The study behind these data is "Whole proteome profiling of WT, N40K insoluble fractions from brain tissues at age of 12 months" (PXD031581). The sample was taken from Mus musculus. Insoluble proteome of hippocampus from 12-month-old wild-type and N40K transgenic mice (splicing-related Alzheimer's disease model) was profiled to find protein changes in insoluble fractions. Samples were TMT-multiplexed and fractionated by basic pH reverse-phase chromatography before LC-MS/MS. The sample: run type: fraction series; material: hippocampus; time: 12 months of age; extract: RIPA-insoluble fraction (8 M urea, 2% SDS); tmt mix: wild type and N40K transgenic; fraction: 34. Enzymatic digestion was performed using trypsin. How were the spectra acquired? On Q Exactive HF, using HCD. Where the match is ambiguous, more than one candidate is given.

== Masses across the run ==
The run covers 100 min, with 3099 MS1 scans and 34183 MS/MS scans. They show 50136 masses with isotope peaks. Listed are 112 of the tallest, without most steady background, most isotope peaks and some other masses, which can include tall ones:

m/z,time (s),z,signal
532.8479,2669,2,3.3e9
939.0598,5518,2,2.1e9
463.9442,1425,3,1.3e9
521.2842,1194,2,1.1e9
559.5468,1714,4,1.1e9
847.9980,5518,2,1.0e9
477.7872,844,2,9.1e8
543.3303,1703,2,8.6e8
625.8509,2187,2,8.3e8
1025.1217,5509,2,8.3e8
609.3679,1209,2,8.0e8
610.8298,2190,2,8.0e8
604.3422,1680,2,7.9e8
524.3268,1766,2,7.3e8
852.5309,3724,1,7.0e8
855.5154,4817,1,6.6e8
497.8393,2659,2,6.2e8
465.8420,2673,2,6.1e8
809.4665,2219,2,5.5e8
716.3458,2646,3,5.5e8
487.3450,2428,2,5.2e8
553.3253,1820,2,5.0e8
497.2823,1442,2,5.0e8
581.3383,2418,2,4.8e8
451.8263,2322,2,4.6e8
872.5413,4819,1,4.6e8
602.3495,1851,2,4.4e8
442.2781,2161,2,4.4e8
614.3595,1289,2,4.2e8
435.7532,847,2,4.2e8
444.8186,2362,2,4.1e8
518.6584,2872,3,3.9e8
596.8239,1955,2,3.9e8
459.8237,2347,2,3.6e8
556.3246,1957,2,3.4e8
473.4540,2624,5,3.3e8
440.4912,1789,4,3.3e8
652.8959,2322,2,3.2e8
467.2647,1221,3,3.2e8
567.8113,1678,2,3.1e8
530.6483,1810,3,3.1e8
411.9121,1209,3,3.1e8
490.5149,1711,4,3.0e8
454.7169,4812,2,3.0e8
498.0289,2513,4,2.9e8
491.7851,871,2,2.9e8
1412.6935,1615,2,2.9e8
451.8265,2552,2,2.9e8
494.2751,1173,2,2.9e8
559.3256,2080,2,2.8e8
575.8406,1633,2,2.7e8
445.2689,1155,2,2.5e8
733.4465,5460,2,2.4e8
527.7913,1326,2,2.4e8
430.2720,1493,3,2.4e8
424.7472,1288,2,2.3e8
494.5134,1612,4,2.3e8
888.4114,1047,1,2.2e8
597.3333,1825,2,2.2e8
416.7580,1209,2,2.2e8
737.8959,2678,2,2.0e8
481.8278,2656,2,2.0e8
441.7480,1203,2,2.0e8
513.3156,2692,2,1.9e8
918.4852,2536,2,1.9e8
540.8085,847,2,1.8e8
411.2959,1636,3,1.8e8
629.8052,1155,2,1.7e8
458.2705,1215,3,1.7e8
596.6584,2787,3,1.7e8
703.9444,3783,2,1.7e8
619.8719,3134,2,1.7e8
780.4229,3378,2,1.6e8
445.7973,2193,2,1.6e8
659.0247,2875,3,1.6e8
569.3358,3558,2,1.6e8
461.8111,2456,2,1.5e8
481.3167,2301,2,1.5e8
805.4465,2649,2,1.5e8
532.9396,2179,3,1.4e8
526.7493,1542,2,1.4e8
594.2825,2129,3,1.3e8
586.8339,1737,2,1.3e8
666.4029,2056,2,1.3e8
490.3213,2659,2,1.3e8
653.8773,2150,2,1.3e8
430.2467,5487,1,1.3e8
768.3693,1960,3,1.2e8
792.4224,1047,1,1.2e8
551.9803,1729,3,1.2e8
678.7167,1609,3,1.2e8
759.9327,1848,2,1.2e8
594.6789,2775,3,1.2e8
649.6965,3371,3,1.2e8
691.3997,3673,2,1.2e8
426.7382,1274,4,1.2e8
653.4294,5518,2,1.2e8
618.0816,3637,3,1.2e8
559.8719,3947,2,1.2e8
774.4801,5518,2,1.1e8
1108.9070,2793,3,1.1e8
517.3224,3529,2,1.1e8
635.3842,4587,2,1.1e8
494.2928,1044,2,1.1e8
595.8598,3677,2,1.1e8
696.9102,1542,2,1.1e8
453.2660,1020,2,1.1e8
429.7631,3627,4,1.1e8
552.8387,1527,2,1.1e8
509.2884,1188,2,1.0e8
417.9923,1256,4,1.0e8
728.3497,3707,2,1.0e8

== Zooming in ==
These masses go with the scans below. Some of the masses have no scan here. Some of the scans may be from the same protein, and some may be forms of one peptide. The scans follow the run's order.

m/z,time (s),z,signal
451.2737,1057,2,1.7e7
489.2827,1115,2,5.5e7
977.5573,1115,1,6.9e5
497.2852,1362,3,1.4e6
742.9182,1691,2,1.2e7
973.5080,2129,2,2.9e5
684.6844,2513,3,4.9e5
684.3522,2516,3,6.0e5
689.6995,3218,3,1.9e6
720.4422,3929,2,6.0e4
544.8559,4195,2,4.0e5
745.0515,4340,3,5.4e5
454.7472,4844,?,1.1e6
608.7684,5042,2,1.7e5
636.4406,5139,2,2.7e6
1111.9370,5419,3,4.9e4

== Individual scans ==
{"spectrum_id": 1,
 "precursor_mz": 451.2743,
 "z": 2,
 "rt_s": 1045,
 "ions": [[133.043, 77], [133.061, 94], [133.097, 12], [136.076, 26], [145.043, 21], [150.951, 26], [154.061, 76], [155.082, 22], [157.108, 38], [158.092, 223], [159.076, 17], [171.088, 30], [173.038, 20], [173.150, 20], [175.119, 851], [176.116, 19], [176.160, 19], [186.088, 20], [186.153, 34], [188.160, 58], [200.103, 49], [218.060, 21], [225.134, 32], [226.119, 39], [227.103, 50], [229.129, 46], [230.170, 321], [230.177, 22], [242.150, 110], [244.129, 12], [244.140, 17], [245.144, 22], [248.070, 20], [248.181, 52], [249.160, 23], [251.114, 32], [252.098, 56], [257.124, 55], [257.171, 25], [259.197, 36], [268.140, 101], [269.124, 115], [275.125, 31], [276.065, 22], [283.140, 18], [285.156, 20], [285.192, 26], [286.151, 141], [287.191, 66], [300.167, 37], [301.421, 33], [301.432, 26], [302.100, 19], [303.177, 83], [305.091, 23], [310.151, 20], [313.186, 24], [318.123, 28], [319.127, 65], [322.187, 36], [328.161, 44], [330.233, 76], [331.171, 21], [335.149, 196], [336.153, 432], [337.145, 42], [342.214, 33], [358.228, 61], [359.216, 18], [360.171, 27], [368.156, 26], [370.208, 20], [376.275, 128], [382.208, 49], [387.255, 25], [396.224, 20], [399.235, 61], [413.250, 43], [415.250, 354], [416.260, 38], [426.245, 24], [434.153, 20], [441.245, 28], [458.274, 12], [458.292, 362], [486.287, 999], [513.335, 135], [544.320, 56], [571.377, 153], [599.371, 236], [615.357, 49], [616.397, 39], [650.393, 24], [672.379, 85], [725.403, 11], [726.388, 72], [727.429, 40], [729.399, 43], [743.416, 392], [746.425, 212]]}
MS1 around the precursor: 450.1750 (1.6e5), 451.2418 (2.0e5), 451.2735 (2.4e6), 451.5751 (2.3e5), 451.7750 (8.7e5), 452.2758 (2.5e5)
Putative IDs: {"(tmt)-GAGALQR": "98%"}
Annotated peaks:
mz,ion
157.108,y1-H2O+
158.092,y1-NH3+
175.119,y1+
200.103,internal AGA
230.170,cleaved tag
242.150,internal LQ
259.197,a1+
286.151,y2-NH3+
287.191,b1+
303.177,y2+
313.186,internal ALQ
330.233,a2+
358.228,b2+
370.208,internal GALQ
387.255,a3+
399.235,y3-NH3+
415.250,b3+
416.260,y3+
458.292,a4+
486.287,b4+
544.320,y5+
571.377,a5+
599.371,b5+
615.357,y6+
727.429,b6+

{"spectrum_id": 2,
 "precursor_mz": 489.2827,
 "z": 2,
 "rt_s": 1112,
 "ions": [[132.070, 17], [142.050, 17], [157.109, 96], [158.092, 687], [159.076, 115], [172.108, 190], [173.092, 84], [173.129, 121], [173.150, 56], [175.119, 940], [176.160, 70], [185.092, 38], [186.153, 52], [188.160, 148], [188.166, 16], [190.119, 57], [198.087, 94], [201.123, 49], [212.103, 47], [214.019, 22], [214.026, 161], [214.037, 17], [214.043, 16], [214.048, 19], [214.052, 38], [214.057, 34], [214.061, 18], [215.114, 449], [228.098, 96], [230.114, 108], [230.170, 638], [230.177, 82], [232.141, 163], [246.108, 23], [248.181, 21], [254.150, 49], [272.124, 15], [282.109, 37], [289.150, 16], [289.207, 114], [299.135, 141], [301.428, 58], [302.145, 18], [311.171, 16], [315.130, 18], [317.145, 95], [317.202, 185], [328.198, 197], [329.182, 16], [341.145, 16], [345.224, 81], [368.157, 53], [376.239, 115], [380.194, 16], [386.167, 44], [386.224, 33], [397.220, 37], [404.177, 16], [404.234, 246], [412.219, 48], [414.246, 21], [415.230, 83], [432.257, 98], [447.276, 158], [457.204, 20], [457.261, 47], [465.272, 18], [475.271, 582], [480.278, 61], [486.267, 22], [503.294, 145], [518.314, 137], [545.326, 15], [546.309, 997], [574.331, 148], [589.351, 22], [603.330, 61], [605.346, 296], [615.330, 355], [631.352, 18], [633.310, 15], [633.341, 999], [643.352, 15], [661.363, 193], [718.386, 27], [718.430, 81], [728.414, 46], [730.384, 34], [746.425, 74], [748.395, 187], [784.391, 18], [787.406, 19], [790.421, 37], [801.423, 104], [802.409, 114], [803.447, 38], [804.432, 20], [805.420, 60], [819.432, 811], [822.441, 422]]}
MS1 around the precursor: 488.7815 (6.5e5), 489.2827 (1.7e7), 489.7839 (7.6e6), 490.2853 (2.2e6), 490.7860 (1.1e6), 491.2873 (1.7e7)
Putative IDs: {"(tmt)-SSAASLGR": "99%"}
Annotated peaks:
mz,ion
157.109,y1-H2O+
158.092,y1-NH3+
159.076,internal SA
173.129,internal SL-CO
175.119,y1+
201.123,internal SL
212.103,internal SAA-H2O
215.114,y2-NH3+
230.114,internal SAA
230.170,cleaved tag
232.141,y2+
289.207,a1+
317.145,internal SAAS
317.202,b1+
328.198,y3-NH3+
329.182,internal ASLG
345.224,y3+
376.239,a2+
386.224,b2-H2O+
404.234,b2+
414.246,y4-H2O+
415.230,y4-NH3+
432.257,y4+
447.276,a3+
457.261,b3-H2O+
475.271,b3+
480.278,parent-H2O++
486.267,y5-NH3+
503.294,y5+
518.314,a4+
546.309,b4+
574.331,y6+
605.346,a5+
615.330,b5-H2O+
633.341,b5+
643.352,y7-H2O+
661.363,y7+
718.430,a6+
728.414,b6-H2O+
746.425,b6+
803.447,b7+

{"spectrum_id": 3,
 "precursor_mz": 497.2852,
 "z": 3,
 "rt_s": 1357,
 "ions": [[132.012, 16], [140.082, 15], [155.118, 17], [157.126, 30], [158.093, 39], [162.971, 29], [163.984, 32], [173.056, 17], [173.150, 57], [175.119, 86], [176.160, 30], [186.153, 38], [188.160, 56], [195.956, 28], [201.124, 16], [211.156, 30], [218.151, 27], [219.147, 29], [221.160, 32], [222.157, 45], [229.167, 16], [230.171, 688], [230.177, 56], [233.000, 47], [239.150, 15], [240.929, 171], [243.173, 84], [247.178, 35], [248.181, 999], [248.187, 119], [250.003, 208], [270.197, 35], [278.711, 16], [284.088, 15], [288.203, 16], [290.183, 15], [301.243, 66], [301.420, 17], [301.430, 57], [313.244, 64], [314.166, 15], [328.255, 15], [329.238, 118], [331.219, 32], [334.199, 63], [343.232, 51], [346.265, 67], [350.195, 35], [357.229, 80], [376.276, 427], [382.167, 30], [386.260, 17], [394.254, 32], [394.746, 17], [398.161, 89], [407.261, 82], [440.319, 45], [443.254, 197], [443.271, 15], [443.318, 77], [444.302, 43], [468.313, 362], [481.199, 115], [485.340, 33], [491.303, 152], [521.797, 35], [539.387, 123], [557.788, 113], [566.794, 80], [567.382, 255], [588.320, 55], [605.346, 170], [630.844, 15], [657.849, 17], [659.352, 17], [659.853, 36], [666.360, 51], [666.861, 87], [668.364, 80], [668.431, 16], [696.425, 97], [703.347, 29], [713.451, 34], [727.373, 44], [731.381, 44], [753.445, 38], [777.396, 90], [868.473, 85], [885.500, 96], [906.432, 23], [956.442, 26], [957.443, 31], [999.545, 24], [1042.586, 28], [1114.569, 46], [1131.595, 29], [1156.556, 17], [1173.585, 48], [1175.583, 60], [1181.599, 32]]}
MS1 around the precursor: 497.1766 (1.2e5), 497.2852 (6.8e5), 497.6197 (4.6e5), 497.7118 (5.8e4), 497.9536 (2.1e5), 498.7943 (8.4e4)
Putative IDs: {"(tmt)-VRVEGDNDK(tmt)": "99%"}
Annotated peaks:
mz,ion
230.171,cleaved tag
243.173,b2++
301.243,a1+
329.238,b1+
357.229,b4++
376.276,y1+
443.254,b6++
468.313,b2-NH3+
485.340,b2+
491.303,y2+
557.788,b8++
567.382,b3-NH3+
588.320,y3-NH3+
605.346,y3+
696.425,b4-NH3+
703.347,y4-NH3+
713.451,b4+
753.445,b5-NH3+
777.396,y5+
868.473,b6-NH3+
885.500,b6+
906.432,y6+
999.545,b7+
1114.569,b8+

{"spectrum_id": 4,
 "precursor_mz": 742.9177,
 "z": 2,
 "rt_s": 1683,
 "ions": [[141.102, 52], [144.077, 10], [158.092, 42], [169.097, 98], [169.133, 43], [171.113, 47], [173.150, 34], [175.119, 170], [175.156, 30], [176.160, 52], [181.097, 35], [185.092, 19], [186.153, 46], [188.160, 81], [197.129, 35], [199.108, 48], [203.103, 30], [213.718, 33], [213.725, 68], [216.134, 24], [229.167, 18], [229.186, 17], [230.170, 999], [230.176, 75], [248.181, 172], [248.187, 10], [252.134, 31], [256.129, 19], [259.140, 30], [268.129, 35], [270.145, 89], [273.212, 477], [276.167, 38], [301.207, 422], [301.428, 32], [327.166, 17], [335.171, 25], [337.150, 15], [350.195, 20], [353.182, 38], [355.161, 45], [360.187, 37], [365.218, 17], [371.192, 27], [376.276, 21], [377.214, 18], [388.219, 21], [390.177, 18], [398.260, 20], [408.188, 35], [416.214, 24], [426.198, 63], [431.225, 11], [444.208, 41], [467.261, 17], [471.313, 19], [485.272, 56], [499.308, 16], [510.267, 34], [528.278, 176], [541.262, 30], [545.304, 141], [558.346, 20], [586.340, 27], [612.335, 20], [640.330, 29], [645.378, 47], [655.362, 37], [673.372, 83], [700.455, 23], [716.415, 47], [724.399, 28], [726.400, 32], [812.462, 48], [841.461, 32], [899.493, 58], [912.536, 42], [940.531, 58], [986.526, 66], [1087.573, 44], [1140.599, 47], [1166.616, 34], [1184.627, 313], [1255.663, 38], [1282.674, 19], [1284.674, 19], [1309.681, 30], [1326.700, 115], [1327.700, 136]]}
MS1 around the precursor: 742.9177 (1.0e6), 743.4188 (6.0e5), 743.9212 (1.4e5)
Putative IDs: {"(tmt)-APTSSAPVPATTR": "99%"}
Annotated peaks:
mz,ion
141.102,internal AP-CO
158.092,y1-NH3+
169.097,internal AP
169.133,internal PV-CO
171.113,internal PT-CO
175.119,y1+
181.097,internal PT-H2O
185.092,internal TT-H2O
197.129,internal PV
199.108,internal PT
203.103,internal TT
230.170,cleaved tag
252.134,internal PAT-H2O
256.129,internal SAP
259.140,y2-NH3+
270.145,internal PAT
273.212,a1+
276.167,y2+
301.207,b1+
360.187,y3-NH3+
365.218,internal APVP
371.192,internal PATT
377.214,y3+
398.260,b2+
431.225,y4-NH3+
444.208,internal PTSSA
471.313,a3+
499.308,b3+
528.278,y5-NH3+
541.262,internal PTSSAP
545.304,y5+
558.346,a4+
586.340,b4+
645.378,a5+
655.362,b5-H2O+
673.372,b5+
724.399,y7-NH3+
726.400,b6-H2O+
812.462,y8+
841.461,b7+
899.493,y9+
912.536,a8+
940.531,b8+
986.526,y10+
1087.573,y11+
1166.616,y12-H2O+
1184.627,y12+

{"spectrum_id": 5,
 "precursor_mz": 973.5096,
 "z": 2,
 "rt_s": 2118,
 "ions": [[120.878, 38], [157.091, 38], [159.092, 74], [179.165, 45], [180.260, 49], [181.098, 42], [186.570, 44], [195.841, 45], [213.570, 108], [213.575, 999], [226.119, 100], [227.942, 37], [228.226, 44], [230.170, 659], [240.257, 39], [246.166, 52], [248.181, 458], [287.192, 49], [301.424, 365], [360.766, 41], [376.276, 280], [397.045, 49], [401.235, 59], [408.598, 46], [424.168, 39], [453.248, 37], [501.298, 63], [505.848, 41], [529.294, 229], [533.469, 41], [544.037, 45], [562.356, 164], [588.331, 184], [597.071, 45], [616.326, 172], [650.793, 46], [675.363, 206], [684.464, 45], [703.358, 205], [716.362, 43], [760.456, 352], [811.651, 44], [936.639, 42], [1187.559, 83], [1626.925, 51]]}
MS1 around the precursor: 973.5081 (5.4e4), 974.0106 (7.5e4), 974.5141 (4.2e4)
Putative IDs: {"(tmt)-GGGQSSPQEEPTWK(tmt)": "99%"}
Annotated peaks:
mz,ion
159.092,immonium W
230.170,cleaved tag
287.192,b1+
376.276,y1+
401.235,b3+
501.298,a4+
529.294,b4+
562.356,y2+
588.331,a5+
616.326,b5+
675.363,a6+
703.358,b6+
760.456,y4+

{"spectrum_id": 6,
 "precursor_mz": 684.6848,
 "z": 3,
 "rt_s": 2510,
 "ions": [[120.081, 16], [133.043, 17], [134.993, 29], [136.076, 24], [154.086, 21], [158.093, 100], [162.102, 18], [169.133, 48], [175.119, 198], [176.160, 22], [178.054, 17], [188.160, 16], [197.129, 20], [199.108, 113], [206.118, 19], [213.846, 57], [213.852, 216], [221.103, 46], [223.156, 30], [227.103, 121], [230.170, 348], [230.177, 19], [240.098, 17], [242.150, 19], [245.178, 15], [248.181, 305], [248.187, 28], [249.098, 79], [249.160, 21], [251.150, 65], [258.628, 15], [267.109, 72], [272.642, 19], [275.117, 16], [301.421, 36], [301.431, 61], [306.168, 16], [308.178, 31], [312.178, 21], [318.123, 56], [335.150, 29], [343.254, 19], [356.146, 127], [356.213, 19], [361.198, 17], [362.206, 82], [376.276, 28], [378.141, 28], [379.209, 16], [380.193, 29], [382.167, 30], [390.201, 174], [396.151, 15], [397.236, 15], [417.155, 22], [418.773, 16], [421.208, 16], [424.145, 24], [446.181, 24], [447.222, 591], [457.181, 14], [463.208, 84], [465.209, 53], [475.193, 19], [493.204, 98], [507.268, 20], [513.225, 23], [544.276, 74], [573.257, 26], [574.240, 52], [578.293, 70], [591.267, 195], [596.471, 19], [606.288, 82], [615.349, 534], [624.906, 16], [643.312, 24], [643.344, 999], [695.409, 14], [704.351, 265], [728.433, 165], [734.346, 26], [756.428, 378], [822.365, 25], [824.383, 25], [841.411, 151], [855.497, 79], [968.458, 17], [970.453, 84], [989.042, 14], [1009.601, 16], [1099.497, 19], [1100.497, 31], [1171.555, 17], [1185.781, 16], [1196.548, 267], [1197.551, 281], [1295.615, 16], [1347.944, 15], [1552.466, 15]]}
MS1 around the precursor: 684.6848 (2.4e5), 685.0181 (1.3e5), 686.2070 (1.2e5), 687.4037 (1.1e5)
Putative IDs: {"(tmt)-C(cam)GPVIVPEEHLQQC(cam)R with an M+1 precursor": "99%"}
Annotated peaks:
mz,ion
133.043,immonium C(cam)
158.093,y1-NH3+
169.133,internal PV-CO
175.119,y1+
197.129,internal PV
199.108,internal PE-CO
223.156,internal HL-CO
227.103,internal PE
230.170,cleaved tag
242.150,internal LQ
249.098,internal EH-H2O
251.150,internal HL
267.109,internal EH
318.123,y2-NH3+
335.150,y2+
356.146,internal PEE
362.206,a1+
378.141,internal EEH-H2O
379.209,internal HLQ
380.193,internal EHL
390.201,b1+
396.151,internal EEH
417.155,internal QQC(cam)
421.208,y6++
446.181,y3-NH3+
447.222,b2+
463.208,y3+
493.204,internal PEEH
507.268,internal HLQQ
544.276,b3+
573.257,y4-H2O+
574.240,y4-NH3+
591.267,y4+
606.288,internal PEEHL
615.349,a4+
643.344,b4+
704.351,y5+
728.433,a5+
734.346,internal PEEHLQ
756.428,b5+
824.383,y6-NH3+
841.411,y6+
855.497,b6+
970.453,y7+
1099.497,y8+
1100.497,y8+ isotope
1196.548,y9+
1197.551,y9+ isotope
1295.615,y10+

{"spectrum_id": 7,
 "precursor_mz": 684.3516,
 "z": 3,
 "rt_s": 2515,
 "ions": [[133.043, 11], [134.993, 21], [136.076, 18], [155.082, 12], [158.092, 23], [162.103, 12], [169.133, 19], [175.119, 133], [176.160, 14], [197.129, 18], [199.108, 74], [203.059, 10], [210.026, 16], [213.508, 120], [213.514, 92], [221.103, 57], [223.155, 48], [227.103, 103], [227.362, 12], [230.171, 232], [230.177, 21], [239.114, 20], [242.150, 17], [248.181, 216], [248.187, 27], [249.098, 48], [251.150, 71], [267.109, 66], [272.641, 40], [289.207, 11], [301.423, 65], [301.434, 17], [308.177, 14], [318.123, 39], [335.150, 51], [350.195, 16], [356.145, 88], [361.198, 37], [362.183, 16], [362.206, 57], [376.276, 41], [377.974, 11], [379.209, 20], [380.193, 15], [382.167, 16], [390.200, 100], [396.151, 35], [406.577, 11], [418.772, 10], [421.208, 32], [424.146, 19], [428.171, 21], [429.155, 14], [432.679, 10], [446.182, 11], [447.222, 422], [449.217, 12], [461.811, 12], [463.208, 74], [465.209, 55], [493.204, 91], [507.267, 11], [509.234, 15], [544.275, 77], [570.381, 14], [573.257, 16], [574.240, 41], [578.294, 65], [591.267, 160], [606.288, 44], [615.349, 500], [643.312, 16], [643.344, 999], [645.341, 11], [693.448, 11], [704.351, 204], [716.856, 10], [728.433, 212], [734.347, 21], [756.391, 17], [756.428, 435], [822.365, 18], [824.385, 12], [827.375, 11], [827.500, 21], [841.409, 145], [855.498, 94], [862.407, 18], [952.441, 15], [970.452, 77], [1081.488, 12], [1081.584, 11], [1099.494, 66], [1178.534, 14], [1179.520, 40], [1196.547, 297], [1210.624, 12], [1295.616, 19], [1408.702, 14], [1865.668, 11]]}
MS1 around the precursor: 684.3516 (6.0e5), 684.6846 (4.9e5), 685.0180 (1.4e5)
Putative IDs: {"(tmt)-C(cam)GPVIVPEEHLQQC(cam)R": "99%"}
Annotated peaks:
mz,ion
133.043,immonium C(cam)
155.082,internal GP
158.092,y1-NH3+
169.133,internal PV-CO
175.119,y1+
197.129,internal PV
199.108,internal PE-CO
223.155,internal HL-CO
227.103,internal PE
230.171,cleaved tag
239.114,internal EH-CO
242.150,internal LQ
249.098,internal EH-H2O
251.150,internal HL
267.109,internal EH
318.123,y2-NH3+
335.150,y2+
356.145,internal PEE
362.183,internal EHL-H2O
362.206,a1+
379.209,internal HLQ
380.193,internal EHL
390.200,b1+
396.151,internal EEH
421.208,y6++
446.182,y3-NH3+
447.222,b2+
463.208,y3+
493.204,internal PEEH
507.267,internal HLQQ
509.234,internal EEHL
544.275,b3+
573.257,y4-H2O+
574.240,y4-NH3+
591.267,y4+
606.288,internal PEEHL
615.349,a4+
643.344,b4+
704.351,y5+
728.433,a5+
734.347,internal PEEHLQ
756.428,b5+
824.385,y6-NH3+
827.500,a6+
841.409,y6+
855.498,b6+
952.441,y7-H2O+
970.452,y7+
1081.488,y8-H2O+
1081.584,b8+
1099.494,y8+
1178.534,y9-H2O+
1179.520,y9-NH3+
1196.547,y9+
1210.624,b9+
1295.616,y10+
1408.702,y11+

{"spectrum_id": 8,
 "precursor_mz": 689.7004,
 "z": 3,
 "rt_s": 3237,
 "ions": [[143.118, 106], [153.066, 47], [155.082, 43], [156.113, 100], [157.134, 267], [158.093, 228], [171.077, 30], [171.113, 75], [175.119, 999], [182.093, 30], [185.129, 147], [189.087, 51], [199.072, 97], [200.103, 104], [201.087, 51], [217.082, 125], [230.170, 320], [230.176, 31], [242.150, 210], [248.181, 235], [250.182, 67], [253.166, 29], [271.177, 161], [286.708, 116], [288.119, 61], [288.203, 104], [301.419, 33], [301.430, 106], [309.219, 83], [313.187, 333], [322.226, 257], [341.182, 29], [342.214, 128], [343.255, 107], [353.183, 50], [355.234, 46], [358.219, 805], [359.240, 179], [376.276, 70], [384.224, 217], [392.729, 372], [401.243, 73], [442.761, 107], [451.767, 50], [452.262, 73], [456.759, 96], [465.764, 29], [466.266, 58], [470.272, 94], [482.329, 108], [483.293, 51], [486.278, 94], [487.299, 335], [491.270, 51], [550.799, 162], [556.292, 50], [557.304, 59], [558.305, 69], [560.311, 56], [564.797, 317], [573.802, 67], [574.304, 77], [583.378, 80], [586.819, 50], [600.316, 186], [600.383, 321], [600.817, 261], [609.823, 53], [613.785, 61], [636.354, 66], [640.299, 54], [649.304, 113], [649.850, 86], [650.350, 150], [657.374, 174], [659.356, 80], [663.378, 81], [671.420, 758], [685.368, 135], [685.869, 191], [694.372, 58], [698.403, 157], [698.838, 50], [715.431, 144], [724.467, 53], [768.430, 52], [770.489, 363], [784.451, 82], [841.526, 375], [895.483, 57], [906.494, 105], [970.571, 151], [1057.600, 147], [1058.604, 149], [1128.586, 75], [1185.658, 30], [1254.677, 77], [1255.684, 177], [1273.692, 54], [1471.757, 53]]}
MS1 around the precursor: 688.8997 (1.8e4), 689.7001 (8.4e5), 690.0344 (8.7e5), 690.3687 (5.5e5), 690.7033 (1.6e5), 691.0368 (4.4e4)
Putative IDs: unassigned

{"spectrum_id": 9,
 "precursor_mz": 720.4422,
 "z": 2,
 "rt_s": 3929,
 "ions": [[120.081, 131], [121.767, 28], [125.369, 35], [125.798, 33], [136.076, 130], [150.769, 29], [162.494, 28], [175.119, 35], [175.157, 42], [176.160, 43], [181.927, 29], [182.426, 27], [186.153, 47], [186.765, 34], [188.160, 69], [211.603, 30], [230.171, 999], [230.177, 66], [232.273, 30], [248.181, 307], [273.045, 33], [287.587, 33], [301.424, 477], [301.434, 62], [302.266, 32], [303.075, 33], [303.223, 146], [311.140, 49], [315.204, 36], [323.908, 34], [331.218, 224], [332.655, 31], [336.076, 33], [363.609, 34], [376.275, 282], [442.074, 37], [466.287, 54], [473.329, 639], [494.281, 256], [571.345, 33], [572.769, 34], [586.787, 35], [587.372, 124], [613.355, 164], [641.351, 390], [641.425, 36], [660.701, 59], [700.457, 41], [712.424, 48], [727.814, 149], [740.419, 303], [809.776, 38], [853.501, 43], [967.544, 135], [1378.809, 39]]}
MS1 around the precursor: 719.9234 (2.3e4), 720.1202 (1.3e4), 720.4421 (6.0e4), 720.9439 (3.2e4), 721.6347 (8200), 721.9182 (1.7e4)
Putative IDs: {"(tmt)-TYFVINPK(tmt)": "90%"}
Annotated peaks:
mz,ion
120.081,immonium F
136.076,immonium Y
230.171,cleaved tag
303.223,a1+
311.140,internal YF
331.218,b1+
376.275,y1+
466.287,a2+
473.329,y2+
494.281,b2+
587.372,y3+
613.355,a3+
641.351,b3+
700.457,y4+
712.424,a4+
740.419,b4+
853.501,b5+
967.544,b6+

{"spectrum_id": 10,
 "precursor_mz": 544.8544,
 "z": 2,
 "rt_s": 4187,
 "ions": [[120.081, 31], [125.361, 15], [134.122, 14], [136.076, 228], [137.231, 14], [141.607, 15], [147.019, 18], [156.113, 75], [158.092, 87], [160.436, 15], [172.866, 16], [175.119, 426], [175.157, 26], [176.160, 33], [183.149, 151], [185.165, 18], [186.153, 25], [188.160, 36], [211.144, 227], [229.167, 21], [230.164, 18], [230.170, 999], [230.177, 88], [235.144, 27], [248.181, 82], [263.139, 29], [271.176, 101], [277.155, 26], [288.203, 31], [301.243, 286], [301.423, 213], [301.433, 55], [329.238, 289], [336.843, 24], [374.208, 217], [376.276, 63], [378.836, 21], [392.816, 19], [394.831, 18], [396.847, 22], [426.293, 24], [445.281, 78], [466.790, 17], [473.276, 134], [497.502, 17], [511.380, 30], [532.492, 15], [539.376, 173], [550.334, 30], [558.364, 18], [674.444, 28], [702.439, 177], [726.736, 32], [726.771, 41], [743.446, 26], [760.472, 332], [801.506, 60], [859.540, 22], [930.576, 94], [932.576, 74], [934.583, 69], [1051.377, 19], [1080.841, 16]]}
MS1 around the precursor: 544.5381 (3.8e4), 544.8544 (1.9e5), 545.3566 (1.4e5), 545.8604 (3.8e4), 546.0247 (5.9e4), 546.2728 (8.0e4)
Putative IDs: {"(tmt)-VPLYVLR": "98%"}
Annotated peaks:
mz,ion
136.076,immonium Y
158.092,y1-NH3+
175.119,y1+
183.149,internal PL-CO
211.144,internal PL
230.170,cleaved tag
235.144,internal YV-CO
263.139,internal YV
271.176,y2-NH3+
277.155,internal LY
288.203,y2+
301.243,a1+
329.238,b1+
374.208,internal PLY
426.293,b2+
473.276,internal PLYV
511.380,a3+
539.376,b3+
550.334,y4+
674.444,a4+
702.439,b4+
743.446,y6-NH3+
760.472,y6+
801.506,b5+

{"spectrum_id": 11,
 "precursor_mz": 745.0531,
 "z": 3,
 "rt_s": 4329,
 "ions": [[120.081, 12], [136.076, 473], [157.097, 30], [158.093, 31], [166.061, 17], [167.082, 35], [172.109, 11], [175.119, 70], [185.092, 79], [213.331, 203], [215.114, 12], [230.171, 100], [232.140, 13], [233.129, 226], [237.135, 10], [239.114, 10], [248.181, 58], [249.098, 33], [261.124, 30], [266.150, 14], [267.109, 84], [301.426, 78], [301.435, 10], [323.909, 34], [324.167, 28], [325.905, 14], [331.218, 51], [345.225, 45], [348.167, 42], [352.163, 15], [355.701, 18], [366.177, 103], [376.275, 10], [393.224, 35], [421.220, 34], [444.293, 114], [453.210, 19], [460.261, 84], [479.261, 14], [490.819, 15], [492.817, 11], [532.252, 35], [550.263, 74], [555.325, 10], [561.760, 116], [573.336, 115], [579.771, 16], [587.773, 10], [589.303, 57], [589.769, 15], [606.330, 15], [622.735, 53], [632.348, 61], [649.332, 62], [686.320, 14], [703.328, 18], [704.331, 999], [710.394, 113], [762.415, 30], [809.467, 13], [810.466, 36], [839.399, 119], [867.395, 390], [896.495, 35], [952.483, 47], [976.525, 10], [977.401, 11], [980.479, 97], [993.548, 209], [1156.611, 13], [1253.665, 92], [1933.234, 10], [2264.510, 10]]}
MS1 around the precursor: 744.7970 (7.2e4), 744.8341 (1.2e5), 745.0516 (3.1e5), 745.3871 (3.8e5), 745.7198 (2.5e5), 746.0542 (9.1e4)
Putative IDs: {"(tmt)-TEEDYIPYPSVHEVLGR": "99%"}
Annotated peaks:
mz,ion
136.076,immonium Y
157.097,internal PS-CO
158.093,y1-NH3+
167.082,internal PS-H2O
175.119,y1+
185.092,internal PS
215.114,y2-NH3+
230.171,cleaved tag
232.140,y2+
233.129,internal PY-CO
237.135,internal VH
239.114,internal HE-CO
249.098,internal HE-H2O
261.124,internal PY
267.109,internal HE
324.167,internal SVH
331.218,b1+
345.225,y3+
348.167,internal VHE-H2O
355.701,y6++
366.177,internal VHE
421.220,internal PSVH
444.293,y4+
453.210,internal SVHE
460.261,b2+
479.261,internal HEVL
550.263,internal PSVHE
555.325,y5-H2O+
573.336,y5+
589.303,b3+
649.332,internal PSVHEV
686.320,b4-H2O+
704.331,b4+
710.394,y6+
809.467,y7+
839.399,a5+
867.395,b5+
896.495,y8+
952.483,a6+
976.525,y9-NH3+
980.479,b6+
993.548,y9+
1156.611,y10+
1253.665,y11+

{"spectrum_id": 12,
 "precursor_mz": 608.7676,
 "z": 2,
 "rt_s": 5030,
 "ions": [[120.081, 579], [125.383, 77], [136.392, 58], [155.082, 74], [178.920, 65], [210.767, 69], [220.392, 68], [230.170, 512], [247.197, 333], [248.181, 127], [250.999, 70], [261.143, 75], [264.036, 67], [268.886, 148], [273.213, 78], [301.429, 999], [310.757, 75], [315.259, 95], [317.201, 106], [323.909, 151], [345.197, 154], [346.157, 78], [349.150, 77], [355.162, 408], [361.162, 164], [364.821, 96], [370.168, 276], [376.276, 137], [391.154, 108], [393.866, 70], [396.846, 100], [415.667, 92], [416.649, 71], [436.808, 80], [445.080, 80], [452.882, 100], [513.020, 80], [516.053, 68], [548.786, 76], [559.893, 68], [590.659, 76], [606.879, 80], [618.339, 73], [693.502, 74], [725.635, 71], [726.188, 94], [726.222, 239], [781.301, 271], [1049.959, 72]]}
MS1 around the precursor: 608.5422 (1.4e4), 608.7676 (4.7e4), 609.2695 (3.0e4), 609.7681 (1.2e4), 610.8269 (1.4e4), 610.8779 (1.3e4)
Putative IDs: not identified

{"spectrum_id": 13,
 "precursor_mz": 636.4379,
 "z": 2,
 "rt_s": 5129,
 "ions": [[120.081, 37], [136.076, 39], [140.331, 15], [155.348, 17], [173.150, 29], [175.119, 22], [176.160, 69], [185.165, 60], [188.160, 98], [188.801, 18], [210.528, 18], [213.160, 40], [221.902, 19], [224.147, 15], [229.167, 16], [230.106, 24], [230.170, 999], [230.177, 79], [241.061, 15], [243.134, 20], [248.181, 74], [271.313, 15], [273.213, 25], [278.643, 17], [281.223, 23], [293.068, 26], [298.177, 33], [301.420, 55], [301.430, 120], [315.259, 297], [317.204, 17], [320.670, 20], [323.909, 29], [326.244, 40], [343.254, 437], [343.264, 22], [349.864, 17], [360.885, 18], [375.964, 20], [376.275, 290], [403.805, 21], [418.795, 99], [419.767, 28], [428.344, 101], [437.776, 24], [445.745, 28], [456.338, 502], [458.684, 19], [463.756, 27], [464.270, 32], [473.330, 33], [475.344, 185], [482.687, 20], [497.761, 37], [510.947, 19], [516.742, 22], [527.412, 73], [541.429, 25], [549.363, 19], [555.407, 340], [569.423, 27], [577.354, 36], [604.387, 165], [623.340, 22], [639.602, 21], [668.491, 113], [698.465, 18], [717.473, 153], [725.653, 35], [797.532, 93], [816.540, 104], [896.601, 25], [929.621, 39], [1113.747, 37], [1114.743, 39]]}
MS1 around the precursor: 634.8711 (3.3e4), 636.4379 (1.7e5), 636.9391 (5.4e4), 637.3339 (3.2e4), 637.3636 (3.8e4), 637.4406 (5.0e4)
Putative IDs: {"(tmt)-LLVIEVK(tmt)": "99%"}
Annotated peaks:
mz,ion
185.165,internal LV-CO
213.160,internal LV
230.170,cleaved tag
243.134,internal IE
315.259,a1+
326.244,internal LVI
343.254,b1+
376.275,y1+
428.344,a2+
456.338,b2+
475.344,y2+
527.412,a3+
555.407,b3+
604.387,y3+
668.491,b4+
717.473,y4+
797.532,b5+
816.540,y5+
896.601,b6+
929.621,y6+

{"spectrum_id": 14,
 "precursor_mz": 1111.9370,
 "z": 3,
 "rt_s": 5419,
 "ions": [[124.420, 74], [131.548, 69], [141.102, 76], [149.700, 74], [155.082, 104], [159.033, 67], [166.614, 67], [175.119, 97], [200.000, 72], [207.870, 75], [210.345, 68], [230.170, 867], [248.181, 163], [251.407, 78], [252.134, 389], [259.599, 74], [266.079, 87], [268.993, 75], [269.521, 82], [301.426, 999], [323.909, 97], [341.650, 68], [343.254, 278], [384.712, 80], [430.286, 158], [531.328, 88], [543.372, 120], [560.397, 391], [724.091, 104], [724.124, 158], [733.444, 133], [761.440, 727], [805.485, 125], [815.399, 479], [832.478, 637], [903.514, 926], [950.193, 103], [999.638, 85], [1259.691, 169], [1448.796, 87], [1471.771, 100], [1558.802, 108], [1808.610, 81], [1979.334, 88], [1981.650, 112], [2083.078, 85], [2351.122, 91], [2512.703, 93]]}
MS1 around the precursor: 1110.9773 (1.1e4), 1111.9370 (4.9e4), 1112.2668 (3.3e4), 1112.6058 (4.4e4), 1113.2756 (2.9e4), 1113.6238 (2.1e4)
Putative IDs: {"(tmt)-LSLW(diox)AAPPGPPLSGGLSPDSK(tmt)PGGAPSSSR": "40%"}
Annotated peaks:
mz,ion
155.082,internal PG
175.119,y1+
230.170,cleaved tag
252.134,internal PPG
343.254,b1+
430.286,b2+
543.372,b3+
733.444,a4+
761.440,b4+
815.399,y9+
832.478,b5+
903.514,b6+
1259.691,y11+
1471.771,y13+
1558.802,y14+

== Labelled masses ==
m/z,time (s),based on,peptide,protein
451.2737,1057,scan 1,(tmt)-GAGALQR,Agap2
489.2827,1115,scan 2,(tmt)-SSAASLGR,Agap2
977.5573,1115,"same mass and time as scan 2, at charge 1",(tmt)-SSAASLGR,Agap2
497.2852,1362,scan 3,(tmt)-VRVEGDNDK(tmt),Fxr2
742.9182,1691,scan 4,(tmt)-APTSSAPVPATTR,Ddn
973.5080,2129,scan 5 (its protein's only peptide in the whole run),(tmt)-GGGQSSPQEEPTWK(tmt),Cwc22 (rests on one peptide)
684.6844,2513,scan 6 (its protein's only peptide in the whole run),(tmt)-C(cam)GPVIVPEEHLQQC(cam)R with an M+1 precursor,Lmln (rests on one peptide)
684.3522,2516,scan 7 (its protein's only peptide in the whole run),(tmt)-C(cam)GPVIVPEEHLQQC(cam)R,Lmln (rests on one peptide)
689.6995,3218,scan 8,unassigned,-
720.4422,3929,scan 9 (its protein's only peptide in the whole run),(tmt)-TYFVINPK(tmt),Adcy2 (rests on one peptide)
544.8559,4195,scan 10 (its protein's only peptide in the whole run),(tmt)-VPLYVLR,Nudt16 (rests on one peptide)
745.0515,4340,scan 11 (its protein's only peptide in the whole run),(tmt)-TEEDYIPYPSVHEVLGR,Rap1gap (rests on one peptide)
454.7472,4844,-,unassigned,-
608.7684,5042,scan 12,unassigned,-
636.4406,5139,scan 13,(tmt)-LLVIEVK(tmt),Ddn
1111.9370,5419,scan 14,(tmt)-LSLW(diox)AAPPGPPLSGGLSPDSK(tmt)PGGAPSSSR (only a guess),"Agap2, if the peptide is right"

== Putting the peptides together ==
- Scans 1 and 2: 2 peptides of Arf-GAP with GTPase, ANK repeat and PH domain-containing protein 2 (Agap2, Q3UHD9). These scans cover residues 4-10 and 1171-1178 of its 1186 residues. Scan 14 may belong here too.
- Scans 4 and 13: 2 peptides of Dendrin (Ddn, Q80TS7). These scans cover residues 33-39 and 251-263 of its 710 residues.